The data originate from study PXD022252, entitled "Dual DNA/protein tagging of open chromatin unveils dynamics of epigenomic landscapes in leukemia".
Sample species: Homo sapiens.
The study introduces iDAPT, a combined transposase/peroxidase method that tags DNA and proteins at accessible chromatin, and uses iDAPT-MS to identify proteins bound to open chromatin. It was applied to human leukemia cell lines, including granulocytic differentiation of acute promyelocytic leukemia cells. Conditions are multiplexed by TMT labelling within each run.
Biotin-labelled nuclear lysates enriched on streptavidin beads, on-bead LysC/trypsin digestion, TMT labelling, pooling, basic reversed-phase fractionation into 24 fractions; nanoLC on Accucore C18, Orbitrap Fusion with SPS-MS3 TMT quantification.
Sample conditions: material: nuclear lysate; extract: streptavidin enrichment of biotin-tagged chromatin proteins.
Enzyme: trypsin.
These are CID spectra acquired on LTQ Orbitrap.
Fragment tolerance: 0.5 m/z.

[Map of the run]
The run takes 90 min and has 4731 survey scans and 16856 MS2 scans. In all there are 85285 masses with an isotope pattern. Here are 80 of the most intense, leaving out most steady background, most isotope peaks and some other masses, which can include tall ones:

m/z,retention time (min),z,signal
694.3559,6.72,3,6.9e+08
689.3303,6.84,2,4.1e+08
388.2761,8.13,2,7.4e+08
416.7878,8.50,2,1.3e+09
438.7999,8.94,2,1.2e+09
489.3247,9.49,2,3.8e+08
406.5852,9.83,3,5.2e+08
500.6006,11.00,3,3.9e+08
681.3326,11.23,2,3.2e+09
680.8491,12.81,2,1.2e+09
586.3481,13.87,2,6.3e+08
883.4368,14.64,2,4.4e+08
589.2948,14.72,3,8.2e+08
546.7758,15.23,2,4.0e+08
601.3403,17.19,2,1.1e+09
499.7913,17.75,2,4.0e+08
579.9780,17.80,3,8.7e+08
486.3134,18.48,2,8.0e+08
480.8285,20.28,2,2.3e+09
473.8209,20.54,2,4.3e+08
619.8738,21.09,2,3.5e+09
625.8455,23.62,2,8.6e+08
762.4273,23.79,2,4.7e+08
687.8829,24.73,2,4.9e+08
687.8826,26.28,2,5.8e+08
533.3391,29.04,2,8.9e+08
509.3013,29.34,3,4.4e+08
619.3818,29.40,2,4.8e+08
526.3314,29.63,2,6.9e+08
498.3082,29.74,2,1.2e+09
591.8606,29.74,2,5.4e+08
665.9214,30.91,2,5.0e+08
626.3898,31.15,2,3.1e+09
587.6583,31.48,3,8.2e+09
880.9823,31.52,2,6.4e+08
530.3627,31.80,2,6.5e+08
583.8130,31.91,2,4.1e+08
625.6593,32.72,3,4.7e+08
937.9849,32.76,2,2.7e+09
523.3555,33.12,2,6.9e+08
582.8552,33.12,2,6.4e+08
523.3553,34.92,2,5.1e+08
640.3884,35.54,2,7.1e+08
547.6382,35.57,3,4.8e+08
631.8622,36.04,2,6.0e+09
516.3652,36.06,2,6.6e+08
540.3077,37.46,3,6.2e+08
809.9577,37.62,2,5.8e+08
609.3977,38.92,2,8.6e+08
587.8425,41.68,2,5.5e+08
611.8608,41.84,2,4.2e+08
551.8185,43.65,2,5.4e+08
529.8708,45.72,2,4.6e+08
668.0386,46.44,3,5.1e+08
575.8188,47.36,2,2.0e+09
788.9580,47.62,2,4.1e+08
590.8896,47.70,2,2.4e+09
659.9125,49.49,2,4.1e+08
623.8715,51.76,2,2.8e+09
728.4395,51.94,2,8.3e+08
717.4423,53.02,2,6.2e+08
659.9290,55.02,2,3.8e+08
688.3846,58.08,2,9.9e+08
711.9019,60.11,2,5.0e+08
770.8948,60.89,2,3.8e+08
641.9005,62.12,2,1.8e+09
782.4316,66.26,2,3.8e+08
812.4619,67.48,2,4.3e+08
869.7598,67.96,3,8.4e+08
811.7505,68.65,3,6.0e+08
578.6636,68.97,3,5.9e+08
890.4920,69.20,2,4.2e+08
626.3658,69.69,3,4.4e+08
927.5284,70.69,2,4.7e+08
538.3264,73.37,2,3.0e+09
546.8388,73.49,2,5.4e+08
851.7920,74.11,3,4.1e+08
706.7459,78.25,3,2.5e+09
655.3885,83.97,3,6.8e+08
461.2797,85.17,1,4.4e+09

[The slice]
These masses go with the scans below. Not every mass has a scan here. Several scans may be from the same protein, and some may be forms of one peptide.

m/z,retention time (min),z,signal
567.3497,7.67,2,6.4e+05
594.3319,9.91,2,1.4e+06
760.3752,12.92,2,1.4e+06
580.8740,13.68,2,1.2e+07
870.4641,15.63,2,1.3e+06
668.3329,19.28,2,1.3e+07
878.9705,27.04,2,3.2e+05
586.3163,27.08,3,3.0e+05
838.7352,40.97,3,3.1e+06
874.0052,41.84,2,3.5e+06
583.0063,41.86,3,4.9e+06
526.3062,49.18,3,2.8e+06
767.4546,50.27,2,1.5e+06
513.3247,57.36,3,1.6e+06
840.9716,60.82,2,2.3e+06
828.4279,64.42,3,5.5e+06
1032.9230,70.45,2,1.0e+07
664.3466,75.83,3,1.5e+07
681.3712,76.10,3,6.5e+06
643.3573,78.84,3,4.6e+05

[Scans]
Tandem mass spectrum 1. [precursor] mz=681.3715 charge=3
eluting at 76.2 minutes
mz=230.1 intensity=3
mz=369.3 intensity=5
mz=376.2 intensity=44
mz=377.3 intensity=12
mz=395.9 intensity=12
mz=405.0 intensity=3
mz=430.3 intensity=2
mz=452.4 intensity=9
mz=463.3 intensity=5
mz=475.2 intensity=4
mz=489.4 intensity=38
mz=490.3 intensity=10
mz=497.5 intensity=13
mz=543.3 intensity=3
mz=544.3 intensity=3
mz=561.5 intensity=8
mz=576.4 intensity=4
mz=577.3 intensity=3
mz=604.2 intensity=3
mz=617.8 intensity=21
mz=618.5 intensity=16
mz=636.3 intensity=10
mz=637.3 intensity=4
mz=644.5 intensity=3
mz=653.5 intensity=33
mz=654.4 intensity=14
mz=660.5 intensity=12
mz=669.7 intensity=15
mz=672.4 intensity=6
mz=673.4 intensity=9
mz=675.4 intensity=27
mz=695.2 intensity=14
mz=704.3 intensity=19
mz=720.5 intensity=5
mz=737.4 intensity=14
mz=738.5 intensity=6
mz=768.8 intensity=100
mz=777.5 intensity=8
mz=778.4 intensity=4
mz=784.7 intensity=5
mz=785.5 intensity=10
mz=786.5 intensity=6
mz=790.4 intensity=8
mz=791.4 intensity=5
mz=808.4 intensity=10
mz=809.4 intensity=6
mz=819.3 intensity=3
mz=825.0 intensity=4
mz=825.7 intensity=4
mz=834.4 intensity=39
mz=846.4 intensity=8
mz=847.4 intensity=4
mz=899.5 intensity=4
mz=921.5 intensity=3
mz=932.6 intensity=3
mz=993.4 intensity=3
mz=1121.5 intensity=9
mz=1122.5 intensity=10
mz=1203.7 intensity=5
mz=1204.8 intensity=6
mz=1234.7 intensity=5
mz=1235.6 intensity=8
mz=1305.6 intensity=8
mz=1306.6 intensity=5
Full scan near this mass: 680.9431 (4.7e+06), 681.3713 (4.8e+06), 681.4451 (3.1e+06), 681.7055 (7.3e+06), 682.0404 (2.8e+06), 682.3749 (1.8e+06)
What it could be:
#1 (+229.16)-AGPFDEFQIATM(+15.99)LK(+229.16) 99%
Explained peaks:
| m/z | ion |
|---|---|
| 369.3 | y4 2+ |
| 376.2 | y1 |
| 377.3 | y1 isotope |
| 489.4 | y2 |
| 490.3 | y2 isotope |
| 497.5 | b7 2+ |
| 561.5 | b8 2+ |
| 617.8 | b9 2+ |
| 636.3 | y3 |
| 637.3 | y3 isotope |
| 653.5 | b10 2+ |
| 675.4 | prec-H2O 3+ |
| 704.3 | b11 2+ |
| 737.4 | y4 |
| 738.5 | y4 isotope |
| 768.8 | b12-H2O 2+ |
| 777.5 | b12 2+ |
| 785.5 | y11-H2O 2+ |
| 790.4 | y5-H2O |
| 808.4 | y5 |
| 809.4 | y5 isotope |
| 825.0 | b13-H2O 2+ |
| 834.4 | b13 2+ |
| 846.4 | b6 |
| 847.4 | b6 isotope |
| 921.5 | y6 |
| 993.4 | b7 |
| 1121.5 | b8 |
| 1234.7 | b9 |
| 1305.6 | b10 |
| 1306.6 | b10 isotope |

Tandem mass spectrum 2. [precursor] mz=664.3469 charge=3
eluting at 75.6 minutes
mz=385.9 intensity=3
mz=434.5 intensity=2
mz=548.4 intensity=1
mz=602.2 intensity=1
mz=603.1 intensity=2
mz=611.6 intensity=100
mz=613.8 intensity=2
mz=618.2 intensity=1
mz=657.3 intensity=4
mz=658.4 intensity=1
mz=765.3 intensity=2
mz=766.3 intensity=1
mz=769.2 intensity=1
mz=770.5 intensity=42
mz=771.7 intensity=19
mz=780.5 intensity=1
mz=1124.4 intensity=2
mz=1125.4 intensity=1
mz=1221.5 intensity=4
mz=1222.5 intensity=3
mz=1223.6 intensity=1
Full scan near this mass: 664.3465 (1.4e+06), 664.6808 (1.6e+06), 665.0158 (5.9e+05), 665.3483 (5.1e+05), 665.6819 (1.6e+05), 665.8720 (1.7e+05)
What it could be:
#1 (+229.16)-QLSVIPPMMFDAEQR 90%
Explained peaks:
| m/z | ion |
|---|---|
| 385.9 | b5 2+ |
| 611.6 | y10 2+ |
| 613.8 | b9 2+ |
| 657.3 | b4 |
| 658.4 | b4 isotope |
| 765.3 | y6 |
| 766.3 | y6 isotope |
| 770.5 | b5 |
| 771.7 | b5 isotope |
| 1124.4 | y9 |
| 1125.4 | y9 isotope |
| 1221.5 | y10 |
| 1222.5 | y10 isotope |

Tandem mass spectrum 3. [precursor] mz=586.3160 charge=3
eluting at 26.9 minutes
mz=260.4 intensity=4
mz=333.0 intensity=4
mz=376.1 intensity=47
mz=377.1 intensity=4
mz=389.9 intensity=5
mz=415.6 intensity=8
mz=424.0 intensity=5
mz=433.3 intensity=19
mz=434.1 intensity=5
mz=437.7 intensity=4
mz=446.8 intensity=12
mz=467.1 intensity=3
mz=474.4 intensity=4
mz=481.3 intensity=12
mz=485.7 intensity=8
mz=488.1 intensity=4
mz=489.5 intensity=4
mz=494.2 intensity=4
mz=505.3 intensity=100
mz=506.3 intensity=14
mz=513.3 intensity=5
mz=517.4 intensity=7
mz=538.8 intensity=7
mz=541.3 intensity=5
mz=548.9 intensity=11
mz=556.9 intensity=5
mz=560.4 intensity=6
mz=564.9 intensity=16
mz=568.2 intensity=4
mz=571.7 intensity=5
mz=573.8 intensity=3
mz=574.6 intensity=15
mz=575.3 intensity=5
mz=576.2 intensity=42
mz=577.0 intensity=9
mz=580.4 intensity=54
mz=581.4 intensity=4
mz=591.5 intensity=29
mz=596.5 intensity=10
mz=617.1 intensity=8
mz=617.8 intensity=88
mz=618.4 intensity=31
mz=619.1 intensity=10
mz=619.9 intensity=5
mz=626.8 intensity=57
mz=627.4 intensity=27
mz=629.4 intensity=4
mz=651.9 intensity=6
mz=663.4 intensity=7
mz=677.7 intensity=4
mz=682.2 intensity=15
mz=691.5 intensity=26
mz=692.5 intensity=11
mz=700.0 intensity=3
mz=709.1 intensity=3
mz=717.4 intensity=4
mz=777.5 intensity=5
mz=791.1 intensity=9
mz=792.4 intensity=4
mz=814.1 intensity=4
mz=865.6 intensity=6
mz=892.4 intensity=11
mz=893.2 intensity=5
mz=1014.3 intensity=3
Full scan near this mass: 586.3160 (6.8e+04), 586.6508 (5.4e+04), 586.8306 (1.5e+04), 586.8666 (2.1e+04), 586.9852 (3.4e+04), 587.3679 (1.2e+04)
What it could be:
#1 (+229.16)-ALVDYTSDSAEK(+229.16) 99%
Explained peaks:
| m/z | ion |
|---|---|
| 376.1 | y1 |
| 377.1 | y1 isotope |
| 433.3 | y6 2+ |
| 446.8 | b6 2+ |
| 481.3 | b7-H2O 2+ |
| 505.3 | y2 |
| 506.3 | y2 isotope |
| 513.3 | b3 |
| 576.2 | y3 |
| 577.0 | y3 isotope |
| 580.4 | prec-H2O 3+ |
| 591.5 | b9 2+ |
| 617.8 | b10-H2O 2+ |
| 626.8 | b10 2+ |
| 682.2 | b11-H2O 2+ |
| 691.5 | b11 2+ |
| 791.1 | b5 |
| 892.4 | b6 |

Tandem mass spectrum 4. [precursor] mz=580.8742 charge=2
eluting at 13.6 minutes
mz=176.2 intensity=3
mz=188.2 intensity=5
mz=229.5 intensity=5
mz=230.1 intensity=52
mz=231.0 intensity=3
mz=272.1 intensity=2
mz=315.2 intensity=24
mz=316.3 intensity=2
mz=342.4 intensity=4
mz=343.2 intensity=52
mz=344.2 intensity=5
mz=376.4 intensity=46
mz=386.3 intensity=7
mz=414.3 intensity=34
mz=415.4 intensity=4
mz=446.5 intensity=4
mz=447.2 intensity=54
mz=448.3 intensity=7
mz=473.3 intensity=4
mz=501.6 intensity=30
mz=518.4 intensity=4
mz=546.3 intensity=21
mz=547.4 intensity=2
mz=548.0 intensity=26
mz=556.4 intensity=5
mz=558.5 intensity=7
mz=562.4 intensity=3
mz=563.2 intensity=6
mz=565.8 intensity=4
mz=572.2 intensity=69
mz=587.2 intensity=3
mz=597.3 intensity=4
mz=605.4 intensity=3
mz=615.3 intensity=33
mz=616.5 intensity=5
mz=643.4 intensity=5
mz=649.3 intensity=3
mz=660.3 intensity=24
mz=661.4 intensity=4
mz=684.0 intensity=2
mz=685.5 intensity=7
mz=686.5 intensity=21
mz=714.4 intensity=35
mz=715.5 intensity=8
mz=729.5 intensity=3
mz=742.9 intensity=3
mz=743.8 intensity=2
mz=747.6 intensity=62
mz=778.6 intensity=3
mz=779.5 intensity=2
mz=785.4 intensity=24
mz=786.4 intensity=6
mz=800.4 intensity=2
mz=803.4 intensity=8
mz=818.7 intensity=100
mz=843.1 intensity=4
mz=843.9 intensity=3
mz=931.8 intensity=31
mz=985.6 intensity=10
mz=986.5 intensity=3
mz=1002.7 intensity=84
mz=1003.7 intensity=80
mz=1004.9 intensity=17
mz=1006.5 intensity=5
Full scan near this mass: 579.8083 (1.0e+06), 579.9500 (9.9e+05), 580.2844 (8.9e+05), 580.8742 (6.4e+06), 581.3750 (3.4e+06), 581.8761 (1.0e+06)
What it could be:
#1 (+229.16)-LASNVAK(+229.16) 99%
Explained peaks:
| m/z | ion |
|---|---|
| 315.2 | a1 |
| 343.2 | b1 |
| 376.4 | y1 |
| 386.3 | a2 |
| 414.3 | b2 |
| 415.4 | b2 isotope |
| 447.2 | y2 |
| 448.3 | y2 isotope |
| 473.3 | a3 |
| 546.3 | y3 |
| 547.4 | y3 isotope |
| 572.2 | prec-H2O 2+ |
| 597.3 | b4-H2O |
| 615.3 | b4 |
| 616.5 | b4 isotope |
| 643.4 | y4-NH3 |
| 660.3 | y4 |
| 661.4 | y4 isotope |
| 686.5 | a5 |
| 714.4 | b5 |
| 715.5 | b5 isotope |
| 729.5 | y5-H2O |
| 747.6 | y5 |
| 785.4 | b6 |
| 786.4 | b6 isotope |
| 818.7 | y6 |

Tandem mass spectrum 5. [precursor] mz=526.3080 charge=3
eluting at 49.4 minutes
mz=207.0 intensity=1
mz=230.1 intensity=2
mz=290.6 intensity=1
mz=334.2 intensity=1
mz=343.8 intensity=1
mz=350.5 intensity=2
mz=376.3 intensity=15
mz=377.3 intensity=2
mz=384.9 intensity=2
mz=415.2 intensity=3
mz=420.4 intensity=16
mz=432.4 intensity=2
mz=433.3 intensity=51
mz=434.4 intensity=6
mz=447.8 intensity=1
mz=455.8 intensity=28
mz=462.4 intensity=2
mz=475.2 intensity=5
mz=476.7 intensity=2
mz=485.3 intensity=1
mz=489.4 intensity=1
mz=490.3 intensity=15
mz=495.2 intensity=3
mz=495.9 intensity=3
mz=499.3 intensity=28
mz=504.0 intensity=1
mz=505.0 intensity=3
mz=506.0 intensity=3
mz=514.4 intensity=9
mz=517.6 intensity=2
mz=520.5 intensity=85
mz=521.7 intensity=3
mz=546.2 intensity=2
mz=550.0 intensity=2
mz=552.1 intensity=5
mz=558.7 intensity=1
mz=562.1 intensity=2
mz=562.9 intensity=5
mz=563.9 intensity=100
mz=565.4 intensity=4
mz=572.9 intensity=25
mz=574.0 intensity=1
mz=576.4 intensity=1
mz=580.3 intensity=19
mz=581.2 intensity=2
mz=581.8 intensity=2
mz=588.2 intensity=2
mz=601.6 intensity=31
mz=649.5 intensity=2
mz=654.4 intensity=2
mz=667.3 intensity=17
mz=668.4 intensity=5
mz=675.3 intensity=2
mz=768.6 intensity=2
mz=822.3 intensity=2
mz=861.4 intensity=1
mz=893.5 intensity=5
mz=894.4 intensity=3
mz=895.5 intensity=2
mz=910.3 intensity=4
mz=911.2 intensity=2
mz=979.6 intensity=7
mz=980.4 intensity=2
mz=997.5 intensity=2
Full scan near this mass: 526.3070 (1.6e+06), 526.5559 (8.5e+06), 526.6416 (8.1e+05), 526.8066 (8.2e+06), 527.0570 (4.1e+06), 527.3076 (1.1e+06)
What it could be:
#1 (+229.16)-LDPVNAASFGK(+229.16) 99%
Explained peaks:
| m/z | ion |
|---|---|
| 376.3 | y1 |
| 377.3 | y1 isotope |
| 415.2 | y2-H2O |
| 420.4 | b6 2+ |
| 433.3 | y2 |
| 434.4 | y2 isotope |
| 455.8 | b7 2+ |
| 462.4 | y7 2+ |
| 490.3 | b8-H2O 2+ |
| 499.3 | b8 2+ |
| 520.5 | prec-H2O 3+ |
| 563.9 | b9-H2O 2+ |
| 572.9 | b9 2+ |
| 580.3 | y3 |
| 581.2 | y3 isotope |
| 601.6 | b10 2+ |
| 667.3 | y4 |
| 668.4 | y4 isotope |
| 893.5 | b7-NH3 |
| 894.4 | b7-NH3 isotope |
| 979.6 | b8-H2O |
| 980.4 | b8-H2O isotope |

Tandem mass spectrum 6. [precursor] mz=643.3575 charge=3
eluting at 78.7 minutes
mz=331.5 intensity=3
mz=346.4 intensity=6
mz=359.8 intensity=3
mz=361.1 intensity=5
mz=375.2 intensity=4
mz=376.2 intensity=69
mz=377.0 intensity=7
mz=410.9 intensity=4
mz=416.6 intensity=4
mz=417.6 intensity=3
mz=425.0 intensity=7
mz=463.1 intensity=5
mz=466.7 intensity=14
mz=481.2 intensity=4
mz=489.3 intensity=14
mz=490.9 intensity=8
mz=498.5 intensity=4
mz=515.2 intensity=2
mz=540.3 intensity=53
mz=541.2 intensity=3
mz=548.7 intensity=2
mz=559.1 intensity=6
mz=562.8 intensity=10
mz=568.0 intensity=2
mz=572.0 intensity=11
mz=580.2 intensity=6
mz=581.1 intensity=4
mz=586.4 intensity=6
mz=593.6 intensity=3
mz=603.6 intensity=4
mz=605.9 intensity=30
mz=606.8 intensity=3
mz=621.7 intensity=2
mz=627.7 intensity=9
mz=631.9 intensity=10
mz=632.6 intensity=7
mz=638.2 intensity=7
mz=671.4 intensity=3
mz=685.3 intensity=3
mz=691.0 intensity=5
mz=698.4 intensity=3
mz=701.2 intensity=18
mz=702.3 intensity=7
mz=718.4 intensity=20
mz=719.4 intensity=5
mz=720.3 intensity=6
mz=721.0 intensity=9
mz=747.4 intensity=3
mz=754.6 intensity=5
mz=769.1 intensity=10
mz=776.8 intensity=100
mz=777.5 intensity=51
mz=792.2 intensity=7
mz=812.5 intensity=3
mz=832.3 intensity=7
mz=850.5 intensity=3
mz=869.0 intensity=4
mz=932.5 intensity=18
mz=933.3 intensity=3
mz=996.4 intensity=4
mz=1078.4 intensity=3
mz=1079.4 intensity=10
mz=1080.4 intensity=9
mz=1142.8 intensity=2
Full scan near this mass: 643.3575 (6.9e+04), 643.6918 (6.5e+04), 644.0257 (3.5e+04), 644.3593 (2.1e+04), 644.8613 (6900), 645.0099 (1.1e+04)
What it could be:
#1 (+229.16)-ISEPLYFMDNLK(+229.16) 99%
Explained peaks:
| m/z | ion |
|---|---|
| 376.2 | y1 |
| 466.7 | b6 2+ |
| 489.3 | y2 |
| 540.3 | b7 2+ |
| 580.2 | y7 2+ |
| 605.9 | b8 2+ |
| 627.7 | y8-H2O 2+ |
| 685.3 | y9 2+ |
| 718.4 | y4 |
| 719.4 | y4 isotope |
| 720.3 | b10 2+ |
| 776.8 | b11 2+ |
| 832.3 | y5-NH3 |
| 932.5 | b6 |
| 933.3 | b6 isotope |
| 996.4 | y6 |

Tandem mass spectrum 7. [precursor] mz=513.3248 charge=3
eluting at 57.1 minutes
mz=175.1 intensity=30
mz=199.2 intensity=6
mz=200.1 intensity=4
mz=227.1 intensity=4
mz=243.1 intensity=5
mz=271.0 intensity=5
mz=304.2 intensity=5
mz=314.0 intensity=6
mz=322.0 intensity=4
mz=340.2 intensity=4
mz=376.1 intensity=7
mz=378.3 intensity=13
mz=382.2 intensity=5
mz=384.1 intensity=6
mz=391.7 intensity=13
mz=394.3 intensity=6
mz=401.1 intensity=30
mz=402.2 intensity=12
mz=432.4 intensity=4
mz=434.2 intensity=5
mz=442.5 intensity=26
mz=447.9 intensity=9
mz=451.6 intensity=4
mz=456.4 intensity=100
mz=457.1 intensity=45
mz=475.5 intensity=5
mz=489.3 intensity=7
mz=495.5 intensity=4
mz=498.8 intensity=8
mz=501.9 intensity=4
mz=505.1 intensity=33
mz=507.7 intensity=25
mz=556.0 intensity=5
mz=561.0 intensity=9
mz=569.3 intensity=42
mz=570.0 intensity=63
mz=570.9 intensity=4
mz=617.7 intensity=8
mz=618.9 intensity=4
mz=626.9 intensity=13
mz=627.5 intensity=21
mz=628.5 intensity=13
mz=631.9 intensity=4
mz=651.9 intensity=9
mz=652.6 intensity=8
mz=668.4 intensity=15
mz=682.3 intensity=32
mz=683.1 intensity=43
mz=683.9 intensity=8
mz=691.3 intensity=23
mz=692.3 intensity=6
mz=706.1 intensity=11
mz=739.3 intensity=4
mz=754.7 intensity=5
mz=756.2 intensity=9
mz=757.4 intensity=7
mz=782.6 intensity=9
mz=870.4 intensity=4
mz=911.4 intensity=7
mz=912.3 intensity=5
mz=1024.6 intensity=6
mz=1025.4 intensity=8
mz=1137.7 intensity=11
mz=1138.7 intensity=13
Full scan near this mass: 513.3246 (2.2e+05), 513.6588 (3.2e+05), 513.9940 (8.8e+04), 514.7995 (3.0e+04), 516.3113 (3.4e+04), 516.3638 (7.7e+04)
What it could be:
#1 (+229.16)-RVLALEILPER 99%
Explained peaks:
| m/z | ion |
|---|---|
| 175.1 | y1 |
| 243.1 | b2 2+ |
| 304.2 | y2 |
| 384.1 | y3-NH3 |
| 391.7 | b5 2+ |
| 401.1 | y3 |
| 456.4 | b6 2+ |
| 457.1 | a2 |
| 569.3 | b8 2+ |
| 617.7 | b9 2+ |
| 627.5 | y5 |
| 682.3 | b10 2+ |
| 739.3 | y6-NH3 |
| 756.2 | y6 |
| 782.6 | b5 |
| 911.4 | b6 |
| 912.3 | b6 isotope |
| 1024.6 | b7 |
| 1137.7 | b8 |

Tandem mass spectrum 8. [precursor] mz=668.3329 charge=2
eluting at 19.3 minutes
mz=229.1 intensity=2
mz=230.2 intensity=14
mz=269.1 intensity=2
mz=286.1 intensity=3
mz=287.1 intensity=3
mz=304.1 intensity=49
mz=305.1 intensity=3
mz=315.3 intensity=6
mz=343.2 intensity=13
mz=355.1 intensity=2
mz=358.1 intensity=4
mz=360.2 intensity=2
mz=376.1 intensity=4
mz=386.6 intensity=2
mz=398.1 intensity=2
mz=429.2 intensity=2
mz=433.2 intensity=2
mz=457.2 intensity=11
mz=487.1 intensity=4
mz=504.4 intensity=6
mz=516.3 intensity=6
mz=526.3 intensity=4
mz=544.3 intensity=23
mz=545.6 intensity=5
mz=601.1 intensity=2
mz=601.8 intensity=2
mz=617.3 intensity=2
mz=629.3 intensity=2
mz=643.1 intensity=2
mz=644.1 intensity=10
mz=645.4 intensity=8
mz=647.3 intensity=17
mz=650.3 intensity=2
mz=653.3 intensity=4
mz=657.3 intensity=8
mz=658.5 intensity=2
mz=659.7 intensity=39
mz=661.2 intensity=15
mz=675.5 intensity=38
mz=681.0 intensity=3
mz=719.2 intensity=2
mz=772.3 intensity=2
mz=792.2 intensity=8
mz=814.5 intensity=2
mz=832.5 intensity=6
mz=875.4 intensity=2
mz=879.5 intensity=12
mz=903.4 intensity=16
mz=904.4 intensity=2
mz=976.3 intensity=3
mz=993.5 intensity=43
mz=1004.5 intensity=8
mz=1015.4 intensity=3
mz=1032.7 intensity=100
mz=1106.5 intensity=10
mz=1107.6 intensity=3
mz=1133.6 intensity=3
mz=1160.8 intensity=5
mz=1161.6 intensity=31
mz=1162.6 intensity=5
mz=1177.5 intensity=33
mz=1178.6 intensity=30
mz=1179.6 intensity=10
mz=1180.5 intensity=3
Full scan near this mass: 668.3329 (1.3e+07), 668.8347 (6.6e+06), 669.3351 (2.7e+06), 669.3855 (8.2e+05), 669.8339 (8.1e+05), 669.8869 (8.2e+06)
What it could be:
#1 (+229.16)-LNSMPMEER 99%
Explained peaks:
| m/z | ion |
|---|---|
| 286.1 | y2-H2O |
| 287.1 | y2-NH3 |
| 304.1 | y2 |
| 315.3 | a1 |
| 343.2 | b1 |
| 429.2 | a2 |
| 433.2 | y3 |
| 457.2 | b2 |
| 516.3 | a3 |
| 526.3 | b3-H2O |
| 544.3 | b3 |
| 643.1 | y5-H2O |
| 644.1 | y5-NH3 |
| 647.3 | a4 |
| 657.3 | b4-H2O |
| 658.5 | b4-H2O isotope |
| 659.7 | prec-H2O 2+ |
| 661.2 | y5 |
| 675.5 | b4 |
| 772.3 | b5 |
| 792.2 | y6 |
| 879.5 | y7 |
| 903.4 | b6 |
| 904.4 | b6 isotope |
| 976.3 | y8-NH3 |
| 993.5 | y8 |
| 1004.5 | a7 |
| 1015.4 | b7-NH3 |
| 1032.7 | b7 |
| 1161.6 | b8 |
| 1162.6 | b8 isotope |

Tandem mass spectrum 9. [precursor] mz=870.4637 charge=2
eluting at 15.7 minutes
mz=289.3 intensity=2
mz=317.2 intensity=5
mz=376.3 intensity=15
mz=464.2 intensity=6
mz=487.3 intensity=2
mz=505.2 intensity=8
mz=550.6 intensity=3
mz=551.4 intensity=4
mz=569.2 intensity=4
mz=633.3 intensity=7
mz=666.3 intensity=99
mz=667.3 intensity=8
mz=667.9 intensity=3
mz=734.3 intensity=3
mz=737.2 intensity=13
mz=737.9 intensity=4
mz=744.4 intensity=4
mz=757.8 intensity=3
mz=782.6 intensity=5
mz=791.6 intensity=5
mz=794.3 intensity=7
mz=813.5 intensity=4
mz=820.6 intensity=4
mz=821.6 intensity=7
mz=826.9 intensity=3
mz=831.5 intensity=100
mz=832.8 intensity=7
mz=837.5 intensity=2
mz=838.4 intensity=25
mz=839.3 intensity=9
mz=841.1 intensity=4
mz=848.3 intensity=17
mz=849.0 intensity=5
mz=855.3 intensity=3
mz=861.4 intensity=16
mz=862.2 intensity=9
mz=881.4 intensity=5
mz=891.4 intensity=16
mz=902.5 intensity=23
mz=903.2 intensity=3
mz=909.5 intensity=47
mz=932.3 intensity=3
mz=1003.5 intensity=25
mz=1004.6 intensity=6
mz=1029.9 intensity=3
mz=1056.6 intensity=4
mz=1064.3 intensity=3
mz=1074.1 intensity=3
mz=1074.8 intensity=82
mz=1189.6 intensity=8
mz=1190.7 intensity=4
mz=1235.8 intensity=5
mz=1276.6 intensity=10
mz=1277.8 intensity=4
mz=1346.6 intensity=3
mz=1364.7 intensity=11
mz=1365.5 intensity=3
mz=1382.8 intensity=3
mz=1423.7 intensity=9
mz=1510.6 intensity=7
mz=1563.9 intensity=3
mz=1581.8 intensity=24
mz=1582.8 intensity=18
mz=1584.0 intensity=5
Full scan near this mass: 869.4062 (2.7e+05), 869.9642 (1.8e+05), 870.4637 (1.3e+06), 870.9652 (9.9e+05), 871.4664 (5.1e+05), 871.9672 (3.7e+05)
What it could be:
#1 (+229.16)-SFSDATAPTQEK(+229.16) 99%
Explained peaks:
| m/z | ion |
|---|---|
| 289.3 | a1 |
| 317.2 | b1 |
| 376.3 | y1 |
| 464.2 | b2 |
| 487.3 | y2-H2O |
| 505.2 | y2 |
| 551.4 | b3 |
| 633.3 | y3 |
| 666.3 | b4 |
| 667.3 | b4 isotope |
| 734.3 | y4 |
| 737.2 | b5 |
| 813.5 | y5-H2O |
| 831.5 | y5 |
| 838.4 | b6 |
| 839.3 | b6 isotope |
| 861.4 | prec-H2O 2+ |
| 891.4 | b7-H2O |
| 902.5 | y6 |
| 909.5 | b7 |
| 1003.5 | y7 |
| 1004.6 | y7 isotope |
| 1056.6 | y8-H2O |
| 1074.8 | y8 |
| 1189.6 | y9 |
| 1190.7 | y9 isotope |
| 1276.6 | y10 |
| 1277.8 | y10 isotope |
| 1346.6 | b11-H2O |
| 1364.7 | b11 |
| 1423.7 | y11 |

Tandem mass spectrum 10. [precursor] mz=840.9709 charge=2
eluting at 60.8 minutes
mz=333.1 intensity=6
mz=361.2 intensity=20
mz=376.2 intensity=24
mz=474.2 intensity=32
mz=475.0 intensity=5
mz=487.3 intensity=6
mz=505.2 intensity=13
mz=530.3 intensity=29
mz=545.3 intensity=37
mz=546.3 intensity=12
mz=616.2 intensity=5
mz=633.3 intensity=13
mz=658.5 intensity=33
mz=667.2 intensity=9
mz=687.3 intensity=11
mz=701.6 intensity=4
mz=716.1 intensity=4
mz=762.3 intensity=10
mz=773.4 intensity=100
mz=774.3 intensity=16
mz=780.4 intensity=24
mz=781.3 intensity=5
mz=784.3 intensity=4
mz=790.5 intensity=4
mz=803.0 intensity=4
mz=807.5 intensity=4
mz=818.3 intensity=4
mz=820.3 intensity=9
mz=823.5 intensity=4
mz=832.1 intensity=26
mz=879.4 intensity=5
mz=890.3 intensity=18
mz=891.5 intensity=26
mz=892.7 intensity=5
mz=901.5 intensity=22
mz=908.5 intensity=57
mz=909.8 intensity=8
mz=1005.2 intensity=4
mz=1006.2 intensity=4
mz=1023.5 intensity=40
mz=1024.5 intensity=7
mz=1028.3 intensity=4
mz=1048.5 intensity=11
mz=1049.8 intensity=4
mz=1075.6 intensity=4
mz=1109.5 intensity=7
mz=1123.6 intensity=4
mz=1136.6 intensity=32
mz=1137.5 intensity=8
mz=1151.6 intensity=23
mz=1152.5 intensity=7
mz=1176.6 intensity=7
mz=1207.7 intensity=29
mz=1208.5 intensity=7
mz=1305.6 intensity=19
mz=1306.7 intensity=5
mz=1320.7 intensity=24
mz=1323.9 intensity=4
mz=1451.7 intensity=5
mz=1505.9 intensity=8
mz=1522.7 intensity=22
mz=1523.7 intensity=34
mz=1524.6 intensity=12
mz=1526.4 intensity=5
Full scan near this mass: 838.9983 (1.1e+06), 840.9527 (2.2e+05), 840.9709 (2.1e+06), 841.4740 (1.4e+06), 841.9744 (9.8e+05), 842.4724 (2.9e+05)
What it could be:
#1 (+229.16)-MLALDQFQEK(+229.16) 99%
Explained peaks:
| m/z | ion |
|---|---|
| 333.1 | a1 |
| 361.2 | b1 |
| 376.2 | y1 |
| 474.2 | b2 |
| 475.0 | b2 isotope |
| 487.3 | y2-H2O |
| 505.2 | y2 |
| 545.3 | b3 |
| 546.3 | b3 isotope |
| 616.2 | y3-NH3 |
| 633.3 | y3 |
| 658.5 | b4 |
| 762.3 | y4-H2O |
| 773.4 | b5 |
| 774.3 | b5 isotope |
| 780.4 | y4 |
| 781.3 | y4 isotope |
| 832.1 | prec-H2O 2+ |
| 891.5 | y5-NH3 |
| 901.5 | b6 |
| 908.5 | y5 |
| 1023.5 | y6 |
| 1024.5 | y6 isotope |
| 1048.5 | b7 |
| 1136.6 | y7 |
| 1137.5 | y7 isotope |
| 1176.6 | b8 |
| 1207.7 | y8 |
| 1208.5 | y8 isotope |
| 1305.6 | b9 |
| 1306.7 | b9 isotope |
| 1320.7 | y9 |

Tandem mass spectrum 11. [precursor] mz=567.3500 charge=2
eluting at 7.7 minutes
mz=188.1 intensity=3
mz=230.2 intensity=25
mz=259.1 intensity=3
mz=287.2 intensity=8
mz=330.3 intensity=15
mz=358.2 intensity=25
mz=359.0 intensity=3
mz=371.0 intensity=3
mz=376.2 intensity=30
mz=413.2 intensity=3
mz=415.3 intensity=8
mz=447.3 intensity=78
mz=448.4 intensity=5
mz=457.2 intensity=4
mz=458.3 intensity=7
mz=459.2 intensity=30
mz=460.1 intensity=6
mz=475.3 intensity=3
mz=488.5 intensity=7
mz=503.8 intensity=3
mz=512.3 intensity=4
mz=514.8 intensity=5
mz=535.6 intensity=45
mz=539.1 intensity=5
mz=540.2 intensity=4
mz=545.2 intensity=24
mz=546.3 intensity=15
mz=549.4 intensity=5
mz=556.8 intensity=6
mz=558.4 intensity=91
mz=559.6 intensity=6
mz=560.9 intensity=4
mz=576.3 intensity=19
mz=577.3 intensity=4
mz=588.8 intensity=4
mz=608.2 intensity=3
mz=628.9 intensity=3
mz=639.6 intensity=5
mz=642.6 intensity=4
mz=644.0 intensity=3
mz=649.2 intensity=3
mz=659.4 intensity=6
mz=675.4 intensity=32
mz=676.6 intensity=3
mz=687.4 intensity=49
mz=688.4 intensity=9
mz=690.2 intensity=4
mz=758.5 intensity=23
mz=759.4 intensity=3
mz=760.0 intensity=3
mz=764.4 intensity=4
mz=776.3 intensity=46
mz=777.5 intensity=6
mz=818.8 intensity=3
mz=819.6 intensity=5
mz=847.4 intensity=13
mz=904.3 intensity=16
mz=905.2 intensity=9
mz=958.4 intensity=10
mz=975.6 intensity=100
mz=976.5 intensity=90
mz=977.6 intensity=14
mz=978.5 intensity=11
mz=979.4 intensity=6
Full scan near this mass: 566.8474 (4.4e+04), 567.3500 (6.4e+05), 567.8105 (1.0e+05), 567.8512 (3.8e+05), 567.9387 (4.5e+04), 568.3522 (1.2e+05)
What it could be:
#1 (+229.16)-GATVEAK(+229.16) 99%
Explained peaks:
| m/z | ion |
|---|---|
| 259.1 | a1 |
| 287.2 | b1 |
| 330.3 | a2 |
| 358.2 | b2 |
| 359.0 | b2 isotope |
| 376.2 | y1 |
| 415.3 | y6-H2O 2+ |
| 447.3 | y2 |
| 448.4 | y2 isotope |
| 459.2 | b3 |
| 460.1 | b3 isotope |
| 576.3 | y3 |
| 577.3 | y3 isotope |
| 659.4 | a5 |
| 675.4 | y4 |
| 676.6 | y4 isotope |
| 687.4 | b5 |
| 688.4 | b5 isotope |
| 758.5 | b6 or y5-H2O |
| 776.3 | y5 |
| 777.5 | y5 isotope |
| 847.4 | y6 |

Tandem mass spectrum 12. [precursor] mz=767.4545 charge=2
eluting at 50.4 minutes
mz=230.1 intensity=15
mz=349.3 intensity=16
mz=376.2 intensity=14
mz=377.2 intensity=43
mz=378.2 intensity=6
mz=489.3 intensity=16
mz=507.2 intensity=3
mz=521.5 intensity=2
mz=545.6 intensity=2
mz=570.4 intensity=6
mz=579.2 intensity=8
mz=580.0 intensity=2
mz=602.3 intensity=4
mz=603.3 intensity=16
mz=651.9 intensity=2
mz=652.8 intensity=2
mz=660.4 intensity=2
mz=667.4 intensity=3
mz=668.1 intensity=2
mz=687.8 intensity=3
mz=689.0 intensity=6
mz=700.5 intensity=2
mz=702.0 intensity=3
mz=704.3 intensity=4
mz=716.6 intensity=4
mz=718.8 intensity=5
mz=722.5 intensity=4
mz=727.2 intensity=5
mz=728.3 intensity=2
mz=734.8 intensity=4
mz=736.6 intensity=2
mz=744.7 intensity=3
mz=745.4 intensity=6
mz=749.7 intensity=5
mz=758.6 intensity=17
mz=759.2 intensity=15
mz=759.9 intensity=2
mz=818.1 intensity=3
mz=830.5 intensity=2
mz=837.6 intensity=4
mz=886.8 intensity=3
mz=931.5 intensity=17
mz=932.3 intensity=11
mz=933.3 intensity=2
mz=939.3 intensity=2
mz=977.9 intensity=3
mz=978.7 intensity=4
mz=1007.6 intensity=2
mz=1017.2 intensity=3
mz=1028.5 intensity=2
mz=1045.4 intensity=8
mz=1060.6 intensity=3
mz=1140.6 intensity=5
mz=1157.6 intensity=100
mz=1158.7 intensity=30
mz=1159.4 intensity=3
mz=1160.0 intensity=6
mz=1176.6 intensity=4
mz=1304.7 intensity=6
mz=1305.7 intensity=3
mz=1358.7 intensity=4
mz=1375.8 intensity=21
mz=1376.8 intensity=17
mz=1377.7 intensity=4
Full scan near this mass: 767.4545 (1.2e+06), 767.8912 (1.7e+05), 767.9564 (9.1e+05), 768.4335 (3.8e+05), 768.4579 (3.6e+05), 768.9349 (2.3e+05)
What it could be:
#1 (+229.16)-FPETNNILK(+229.16) 99%
Explained peaks:
| m/z | ion |
|---|---|
| 349.3 | a1 |
| 376.2 | y1 |
| 377.2 | b1 |
| 378.2 | b1 isotope |
| 489.3 | y2 |
| 579.2 | y8 2+ |
| 602.3 | y3 |
| 603.3 | b3 |
| 704.3 | b4 |
| 716.6 | y4 |
| 758.6 | prec-H2O 2+ |
| 759.2 | prec-NH3 2+ |
| 830.5 | y5 |
| 931.5 | y6 |
| 1028.5 | b7-NH3 |
| 1045.4 | b7 |
| 1060.6 | y7 |
| 1157.6 | y8 |
| 1158.7 | y8 isotope |

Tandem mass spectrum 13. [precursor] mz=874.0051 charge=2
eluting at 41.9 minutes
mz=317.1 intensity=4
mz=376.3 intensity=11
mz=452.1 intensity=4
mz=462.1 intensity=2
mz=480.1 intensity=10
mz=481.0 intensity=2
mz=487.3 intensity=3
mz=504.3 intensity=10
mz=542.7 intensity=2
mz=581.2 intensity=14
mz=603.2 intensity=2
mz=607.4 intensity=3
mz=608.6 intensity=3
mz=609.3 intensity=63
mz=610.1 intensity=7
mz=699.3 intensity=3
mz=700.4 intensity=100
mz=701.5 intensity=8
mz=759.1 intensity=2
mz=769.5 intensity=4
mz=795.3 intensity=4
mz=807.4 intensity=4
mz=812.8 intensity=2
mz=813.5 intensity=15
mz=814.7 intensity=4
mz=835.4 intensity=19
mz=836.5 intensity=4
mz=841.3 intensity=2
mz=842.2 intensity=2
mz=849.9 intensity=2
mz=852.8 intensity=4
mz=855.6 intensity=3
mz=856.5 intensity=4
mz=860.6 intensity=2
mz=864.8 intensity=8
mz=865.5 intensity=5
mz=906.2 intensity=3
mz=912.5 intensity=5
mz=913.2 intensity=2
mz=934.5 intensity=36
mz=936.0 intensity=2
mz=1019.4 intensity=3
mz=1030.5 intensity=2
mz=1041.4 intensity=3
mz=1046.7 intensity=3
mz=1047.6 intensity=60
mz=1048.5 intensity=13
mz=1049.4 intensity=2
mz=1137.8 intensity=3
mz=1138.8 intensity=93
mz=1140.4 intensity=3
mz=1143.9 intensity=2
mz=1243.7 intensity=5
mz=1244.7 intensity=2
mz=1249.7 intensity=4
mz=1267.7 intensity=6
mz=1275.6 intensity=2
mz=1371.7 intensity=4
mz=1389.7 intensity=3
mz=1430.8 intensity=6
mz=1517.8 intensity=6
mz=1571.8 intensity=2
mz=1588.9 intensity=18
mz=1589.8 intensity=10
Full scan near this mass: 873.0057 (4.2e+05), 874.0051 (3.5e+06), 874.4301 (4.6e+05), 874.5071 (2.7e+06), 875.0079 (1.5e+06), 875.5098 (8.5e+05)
What it could be:
#1 (+229.16)-SYEPEVIPVQK(+229.16) 99%
Explained peaks:
| m/z | ion |
|---|---|
| 317.1 | b1 |
| 376.3 | y1 |
| 462.1 | b2-H2O |
| 480.1 | b2 |
| 481.0 | b2 isotope |
| 487.3 | y2-NH3 |
| 504.3 | y2 |
| 581.2 | a3 |
| 609.3 | b3 |
| 610.1 | b3 isotope |
| 700.4 | y4 |
| 701.5 | y4 isotope |
| 807.4 | a5 |
| 813.5 | y5 |
| 835.4 | b5 |
| 836.5 | b5 isotope |
| 864.8 | prec-H2O 2+ |
| 912.5 | y6 |
| 934.5 | b6 |
| 1019.4 | a7 |
| 1030.5 | b7-NH3 |
| 1047.6 | b7 |
| 1048.5 | b7 isotope |
| 1138.8 | y8 |
| 1243.7 | b9 |
| 1244.7 | b9 isotope |
| 1249.7 | y9-H2O |
| 1267.7 | y9 |
| 1371.7 | b10 |
| 1430.8 | y10 |

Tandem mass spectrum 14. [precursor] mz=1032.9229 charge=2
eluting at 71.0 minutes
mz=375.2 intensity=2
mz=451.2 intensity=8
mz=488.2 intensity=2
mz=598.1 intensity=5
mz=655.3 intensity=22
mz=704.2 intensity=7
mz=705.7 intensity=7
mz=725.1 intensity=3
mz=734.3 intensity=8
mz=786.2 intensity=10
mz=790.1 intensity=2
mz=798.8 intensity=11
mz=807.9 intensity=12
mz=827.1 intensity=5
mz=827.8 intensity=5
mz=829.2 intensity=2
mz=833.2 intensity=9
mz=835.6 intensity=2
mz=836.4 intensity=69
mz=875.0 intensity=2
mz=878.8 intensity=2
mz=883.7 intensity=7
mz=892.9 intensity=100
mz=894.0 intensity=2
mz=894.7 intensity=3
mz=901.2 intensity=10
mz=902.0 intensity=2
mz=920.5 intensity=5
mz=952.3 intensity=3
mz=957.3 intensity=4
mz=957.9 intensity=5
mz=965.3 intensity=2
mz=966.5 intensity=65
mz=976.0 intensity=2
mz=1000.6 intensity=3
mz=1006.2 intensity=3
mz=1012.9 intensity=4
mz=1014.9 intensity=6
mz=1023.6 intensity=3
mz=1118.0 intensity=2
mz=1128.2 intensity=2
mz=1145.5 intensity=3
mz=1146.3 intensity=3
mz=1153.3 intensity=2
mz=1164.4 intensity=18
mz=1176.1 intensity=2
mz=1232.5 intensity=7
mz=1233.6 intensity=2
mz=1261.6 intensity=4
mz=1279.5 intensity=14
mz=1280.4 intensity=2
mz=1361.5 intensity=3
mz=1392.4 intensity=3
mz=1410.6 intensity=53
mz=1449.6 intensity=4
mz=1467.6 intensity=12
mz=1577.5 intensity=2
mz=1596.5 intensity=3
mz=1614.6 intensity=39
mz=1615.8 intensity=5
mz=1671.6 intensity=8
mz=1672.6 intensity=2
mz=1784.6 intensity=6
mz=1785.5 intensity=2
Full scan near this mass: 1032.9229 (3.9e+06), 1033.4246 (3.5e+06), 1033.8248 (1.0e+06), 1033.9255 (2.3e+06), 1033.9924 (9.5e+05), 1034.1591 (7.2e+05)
What it could be:
#1 (+229.16)-EESEESDEDMGFGLFD 99%
Explained peaks:
| m/z | ion |
|---|---|
| 451.2 | y4 |
| 488.2 | b2 |
| 598.1 | y5 |
| 655.3 | y6 |
| 704.2 | b4 |
| 786.2 | y7 |
| 833.2 | b5 |
| 901.2 | y8 |
| 920.5 | b6 |
| 1145.5 | y10 |
| 1146.3 | b8-H2O |
| 1164.4 | b8 |
| 1232.5 | y11 |
| 1233.6 | y11 isotope |
| 1261.6 | b9-H2O |
| 1279.5 | b9 |
| 1280.4 | b9 isotope |
| 1361.5 | y12 |
| 1392.4 | b10-H2O |
| 1410.6 | b10 |
| 1449.6 | b11-H2O |
| 1467.6 | b11 |
| 1577.5 | y14 |
| 1596.5 | b12-H2O |
| 1614.6 | b12 |
| 1671.6 | b13 |
| 1672.6 | b13 isotope |
| 1784.6 | b14 |
| 1785.5 | b14 isotope |

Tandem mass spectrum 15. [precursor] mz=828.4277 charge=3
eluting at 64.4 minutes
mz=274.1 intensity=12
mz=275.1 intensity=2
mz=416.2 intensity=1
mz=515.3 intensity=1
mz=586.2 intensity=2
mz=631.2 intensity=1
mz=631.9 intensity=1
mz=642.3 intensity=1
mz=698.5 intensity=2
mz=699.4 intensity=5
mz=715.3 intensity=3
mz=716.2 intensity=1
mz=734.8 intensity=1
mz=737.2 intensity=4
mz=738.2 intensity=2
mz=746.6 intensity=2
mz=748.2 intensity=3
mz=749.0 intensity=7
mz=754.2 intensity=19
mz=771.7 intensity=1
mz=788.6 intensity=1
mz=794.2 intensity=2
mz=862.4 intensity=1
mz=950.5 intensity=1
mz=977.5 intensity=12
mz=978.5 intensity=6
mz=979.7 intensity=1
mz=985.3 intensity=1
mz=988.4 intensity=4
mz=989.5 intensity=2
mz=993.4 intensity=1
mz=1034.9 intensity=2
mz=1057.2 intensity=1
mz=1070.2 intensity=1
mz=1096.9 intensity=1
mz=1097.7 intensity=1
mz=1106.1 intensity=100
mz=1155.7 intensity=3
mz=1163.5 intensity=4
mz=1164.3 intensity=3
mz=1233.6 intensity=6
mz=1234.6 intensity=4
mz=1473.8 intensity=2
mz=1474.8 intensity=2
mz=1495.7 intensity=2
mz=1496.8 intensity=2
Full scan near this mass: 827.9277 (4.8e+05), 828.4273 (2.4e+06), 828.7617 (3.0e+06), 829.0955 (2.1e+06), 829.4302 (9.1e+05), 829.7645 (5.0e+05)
What it could be: not identified

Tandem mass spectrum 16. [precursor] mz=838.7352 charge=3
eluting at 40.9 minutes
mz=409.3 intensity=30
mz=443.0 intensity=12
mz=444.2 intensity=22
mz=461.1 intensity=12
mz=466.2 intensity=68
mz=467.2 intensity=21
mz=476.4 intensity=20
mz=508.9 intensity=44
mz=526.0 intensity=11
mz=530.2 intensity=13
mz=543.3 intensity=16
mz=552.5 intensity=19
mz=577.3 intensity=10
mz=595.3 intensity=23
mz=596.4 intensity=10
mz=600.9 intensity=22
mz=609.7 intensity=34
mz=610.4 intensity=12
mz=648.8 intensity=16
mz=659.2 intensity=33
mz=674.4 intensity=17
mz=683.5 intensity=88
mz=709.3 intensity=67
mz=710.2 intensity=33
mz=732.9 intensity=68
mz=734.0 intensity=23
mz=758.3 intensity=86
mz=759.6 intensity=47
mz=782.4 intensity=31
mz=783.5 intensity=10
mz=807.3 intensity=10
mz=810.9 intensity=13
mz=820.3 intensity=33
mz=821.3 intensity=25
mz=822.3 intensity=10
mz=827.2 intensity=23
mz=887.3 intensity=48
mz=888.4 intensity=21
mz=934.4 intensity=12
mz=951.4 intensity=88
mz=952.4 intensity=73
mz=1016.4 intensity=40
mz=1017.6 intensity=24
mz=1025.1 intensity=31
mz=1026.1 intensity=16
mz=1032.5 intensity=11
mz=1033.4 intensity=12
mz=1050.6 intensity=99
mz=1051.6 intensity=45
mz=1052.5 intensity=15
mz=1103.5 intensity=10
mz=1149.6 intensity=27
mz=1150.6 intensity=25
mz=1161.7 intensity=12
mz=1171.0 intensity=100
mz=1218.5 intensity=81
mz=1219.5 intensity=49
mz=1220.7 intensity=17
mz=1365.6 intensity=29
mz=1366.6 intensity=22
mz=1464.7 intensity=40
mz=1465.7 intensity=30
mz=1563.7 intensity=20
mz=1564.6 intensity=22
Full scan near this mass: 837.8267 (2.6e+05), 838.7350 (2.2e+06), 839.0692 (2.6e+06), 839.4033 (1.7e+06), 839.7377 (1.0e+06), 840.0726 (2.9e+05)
What it could be:
#1 (+229.16)-DGQEVEESDFVVLENEGPHR 99%
Explained peaks:
| m/z | ion |
|---|---|
| 409.3 | y3 |
| 466.2 | y4 |
| 467.2 | y4 isotope |
| 476.4 | y8 2+ |
| 526.0 | y9 2+ |
| 530.2 | b3 |
| 577.3 | y5-H2O |
| 595.3 | y5 |
| 596.4 | y5 isotope |
| 648.8 | y11 2+ |
| 659.2 | b4 |
| 674.4 | b10-H2O 2+ |
| 683.5 | b10 2+ |
| 709.3 | y6 |
| 710.2 | y6 isotope |
| 732.9 | b11 2+ |
| 758.3 | b5 |
| 782.4 | b12 2+ |
| 887.3 | b6 |
| 888.4 | b6 isotope |
| 934.4 | y8-NH3 |
| 951.4 | y8 |
| 1016.4 | b7 |
| 1017.6 | b7 isotope |
| 1025.1 | b16 2+ |
| 1032.5 | y9-H2O |
| 1033.4 | y9-NH3 |
| 1050.6 | y9 |
| 1051.6 | y9 isotope |
| 1103.5 | b8 |
| 1149.6 | y10 |
| 1150.6 | y10 isotope |
| 1161.7 | b19-H2O 2+ |
| 1171.0 | b19 2+ |
| 1218.5 | b9 |
| 1219.5 | b9 isotope |
| 1365.6 | b10 |
| 1366.6 | b10 isotope |
| 1464.7 | b11 |
| 1465.7 | b11 isotope |
| 1563.7 | b12 |
| 1564.6 | b12 isotope |

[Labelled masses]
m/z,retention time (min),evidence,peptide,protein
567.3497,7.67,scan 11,(+229.16)-GATVEAK(+229.16),MDC1
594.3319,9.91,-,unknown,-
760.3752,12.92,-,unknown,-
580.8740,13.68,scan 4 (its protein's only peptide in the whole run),(+229.16)-LASNVAK(+229.16),IKZF3 (or a close relative) (rests on one peptide)
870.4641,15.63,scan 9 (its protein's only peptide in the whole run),(+229.16)-SFSDATAPTQEK(+229.16),AFF1 (rests on one peptide)
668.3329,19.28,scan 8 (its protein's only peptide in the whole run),(+229.16)-LNSMPMEER,SDAD1 (rests on one peptide)
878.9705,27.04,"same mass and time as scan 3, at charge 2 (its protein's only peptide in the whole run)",(+229.16)-ALVDYTSDSAEK(+229.16),MTRR (rests on one peptide)
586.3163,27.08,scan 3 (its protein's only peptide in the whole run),(+229.16)-ALVDYTSDSAEK(+229.16),MTRR (rests on one peptide)
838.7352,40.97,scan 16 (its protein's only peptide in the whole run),(+229.16)-DGQEVEESDFVVLENEGPHR,OBSL1 (rests on one peptide)
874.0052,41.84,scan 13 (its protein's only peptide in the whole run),(+229.16)-SYEPEVIPVQK(+229.16),ZNF292 (rests on one peptide)
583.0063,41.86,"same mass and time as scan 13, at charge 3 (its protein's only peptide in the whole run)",(+229.16)-SYEPEVIPVQK(+229.16),ZNF292 (rests on one peptide)
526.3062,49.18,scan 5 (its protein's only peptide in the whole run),(+229.16)-LDPVNAASFGK(+229.16),RFX3 (or a close relative) (rests on one peptide)
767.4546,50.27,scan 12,(+229.16)-FPETNNILK(+229.16),GMPS
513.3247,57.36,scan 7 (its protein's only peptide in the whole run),(+229.16)-RVLALEILPER,SPIN4 (rests on one peptide)
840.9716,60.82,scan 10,(+229.16)-MLALDQFQEK(+229.16),UBA6
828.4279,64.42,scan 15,unknown,-
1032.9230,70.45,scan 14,(+229.16)-EESEESDEDMGFGLFD,RPLP0 (or a close relative)
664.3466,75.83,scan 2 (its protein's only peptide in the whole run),(+229.16)-QLSVIPPMMFDAEQR,NCOR1 (rests on one peptide)
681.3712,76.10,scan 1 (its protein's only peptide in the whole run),(+229.16)-AGPFDEFQIATM(+15.99)LK(+229.16),STK26 (rests on one peptide)
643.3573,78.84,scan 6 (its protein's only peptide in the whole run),(+229.16)-ISEPLYFMDNLK(+229.16),SLC27A6 (rests on one peptide)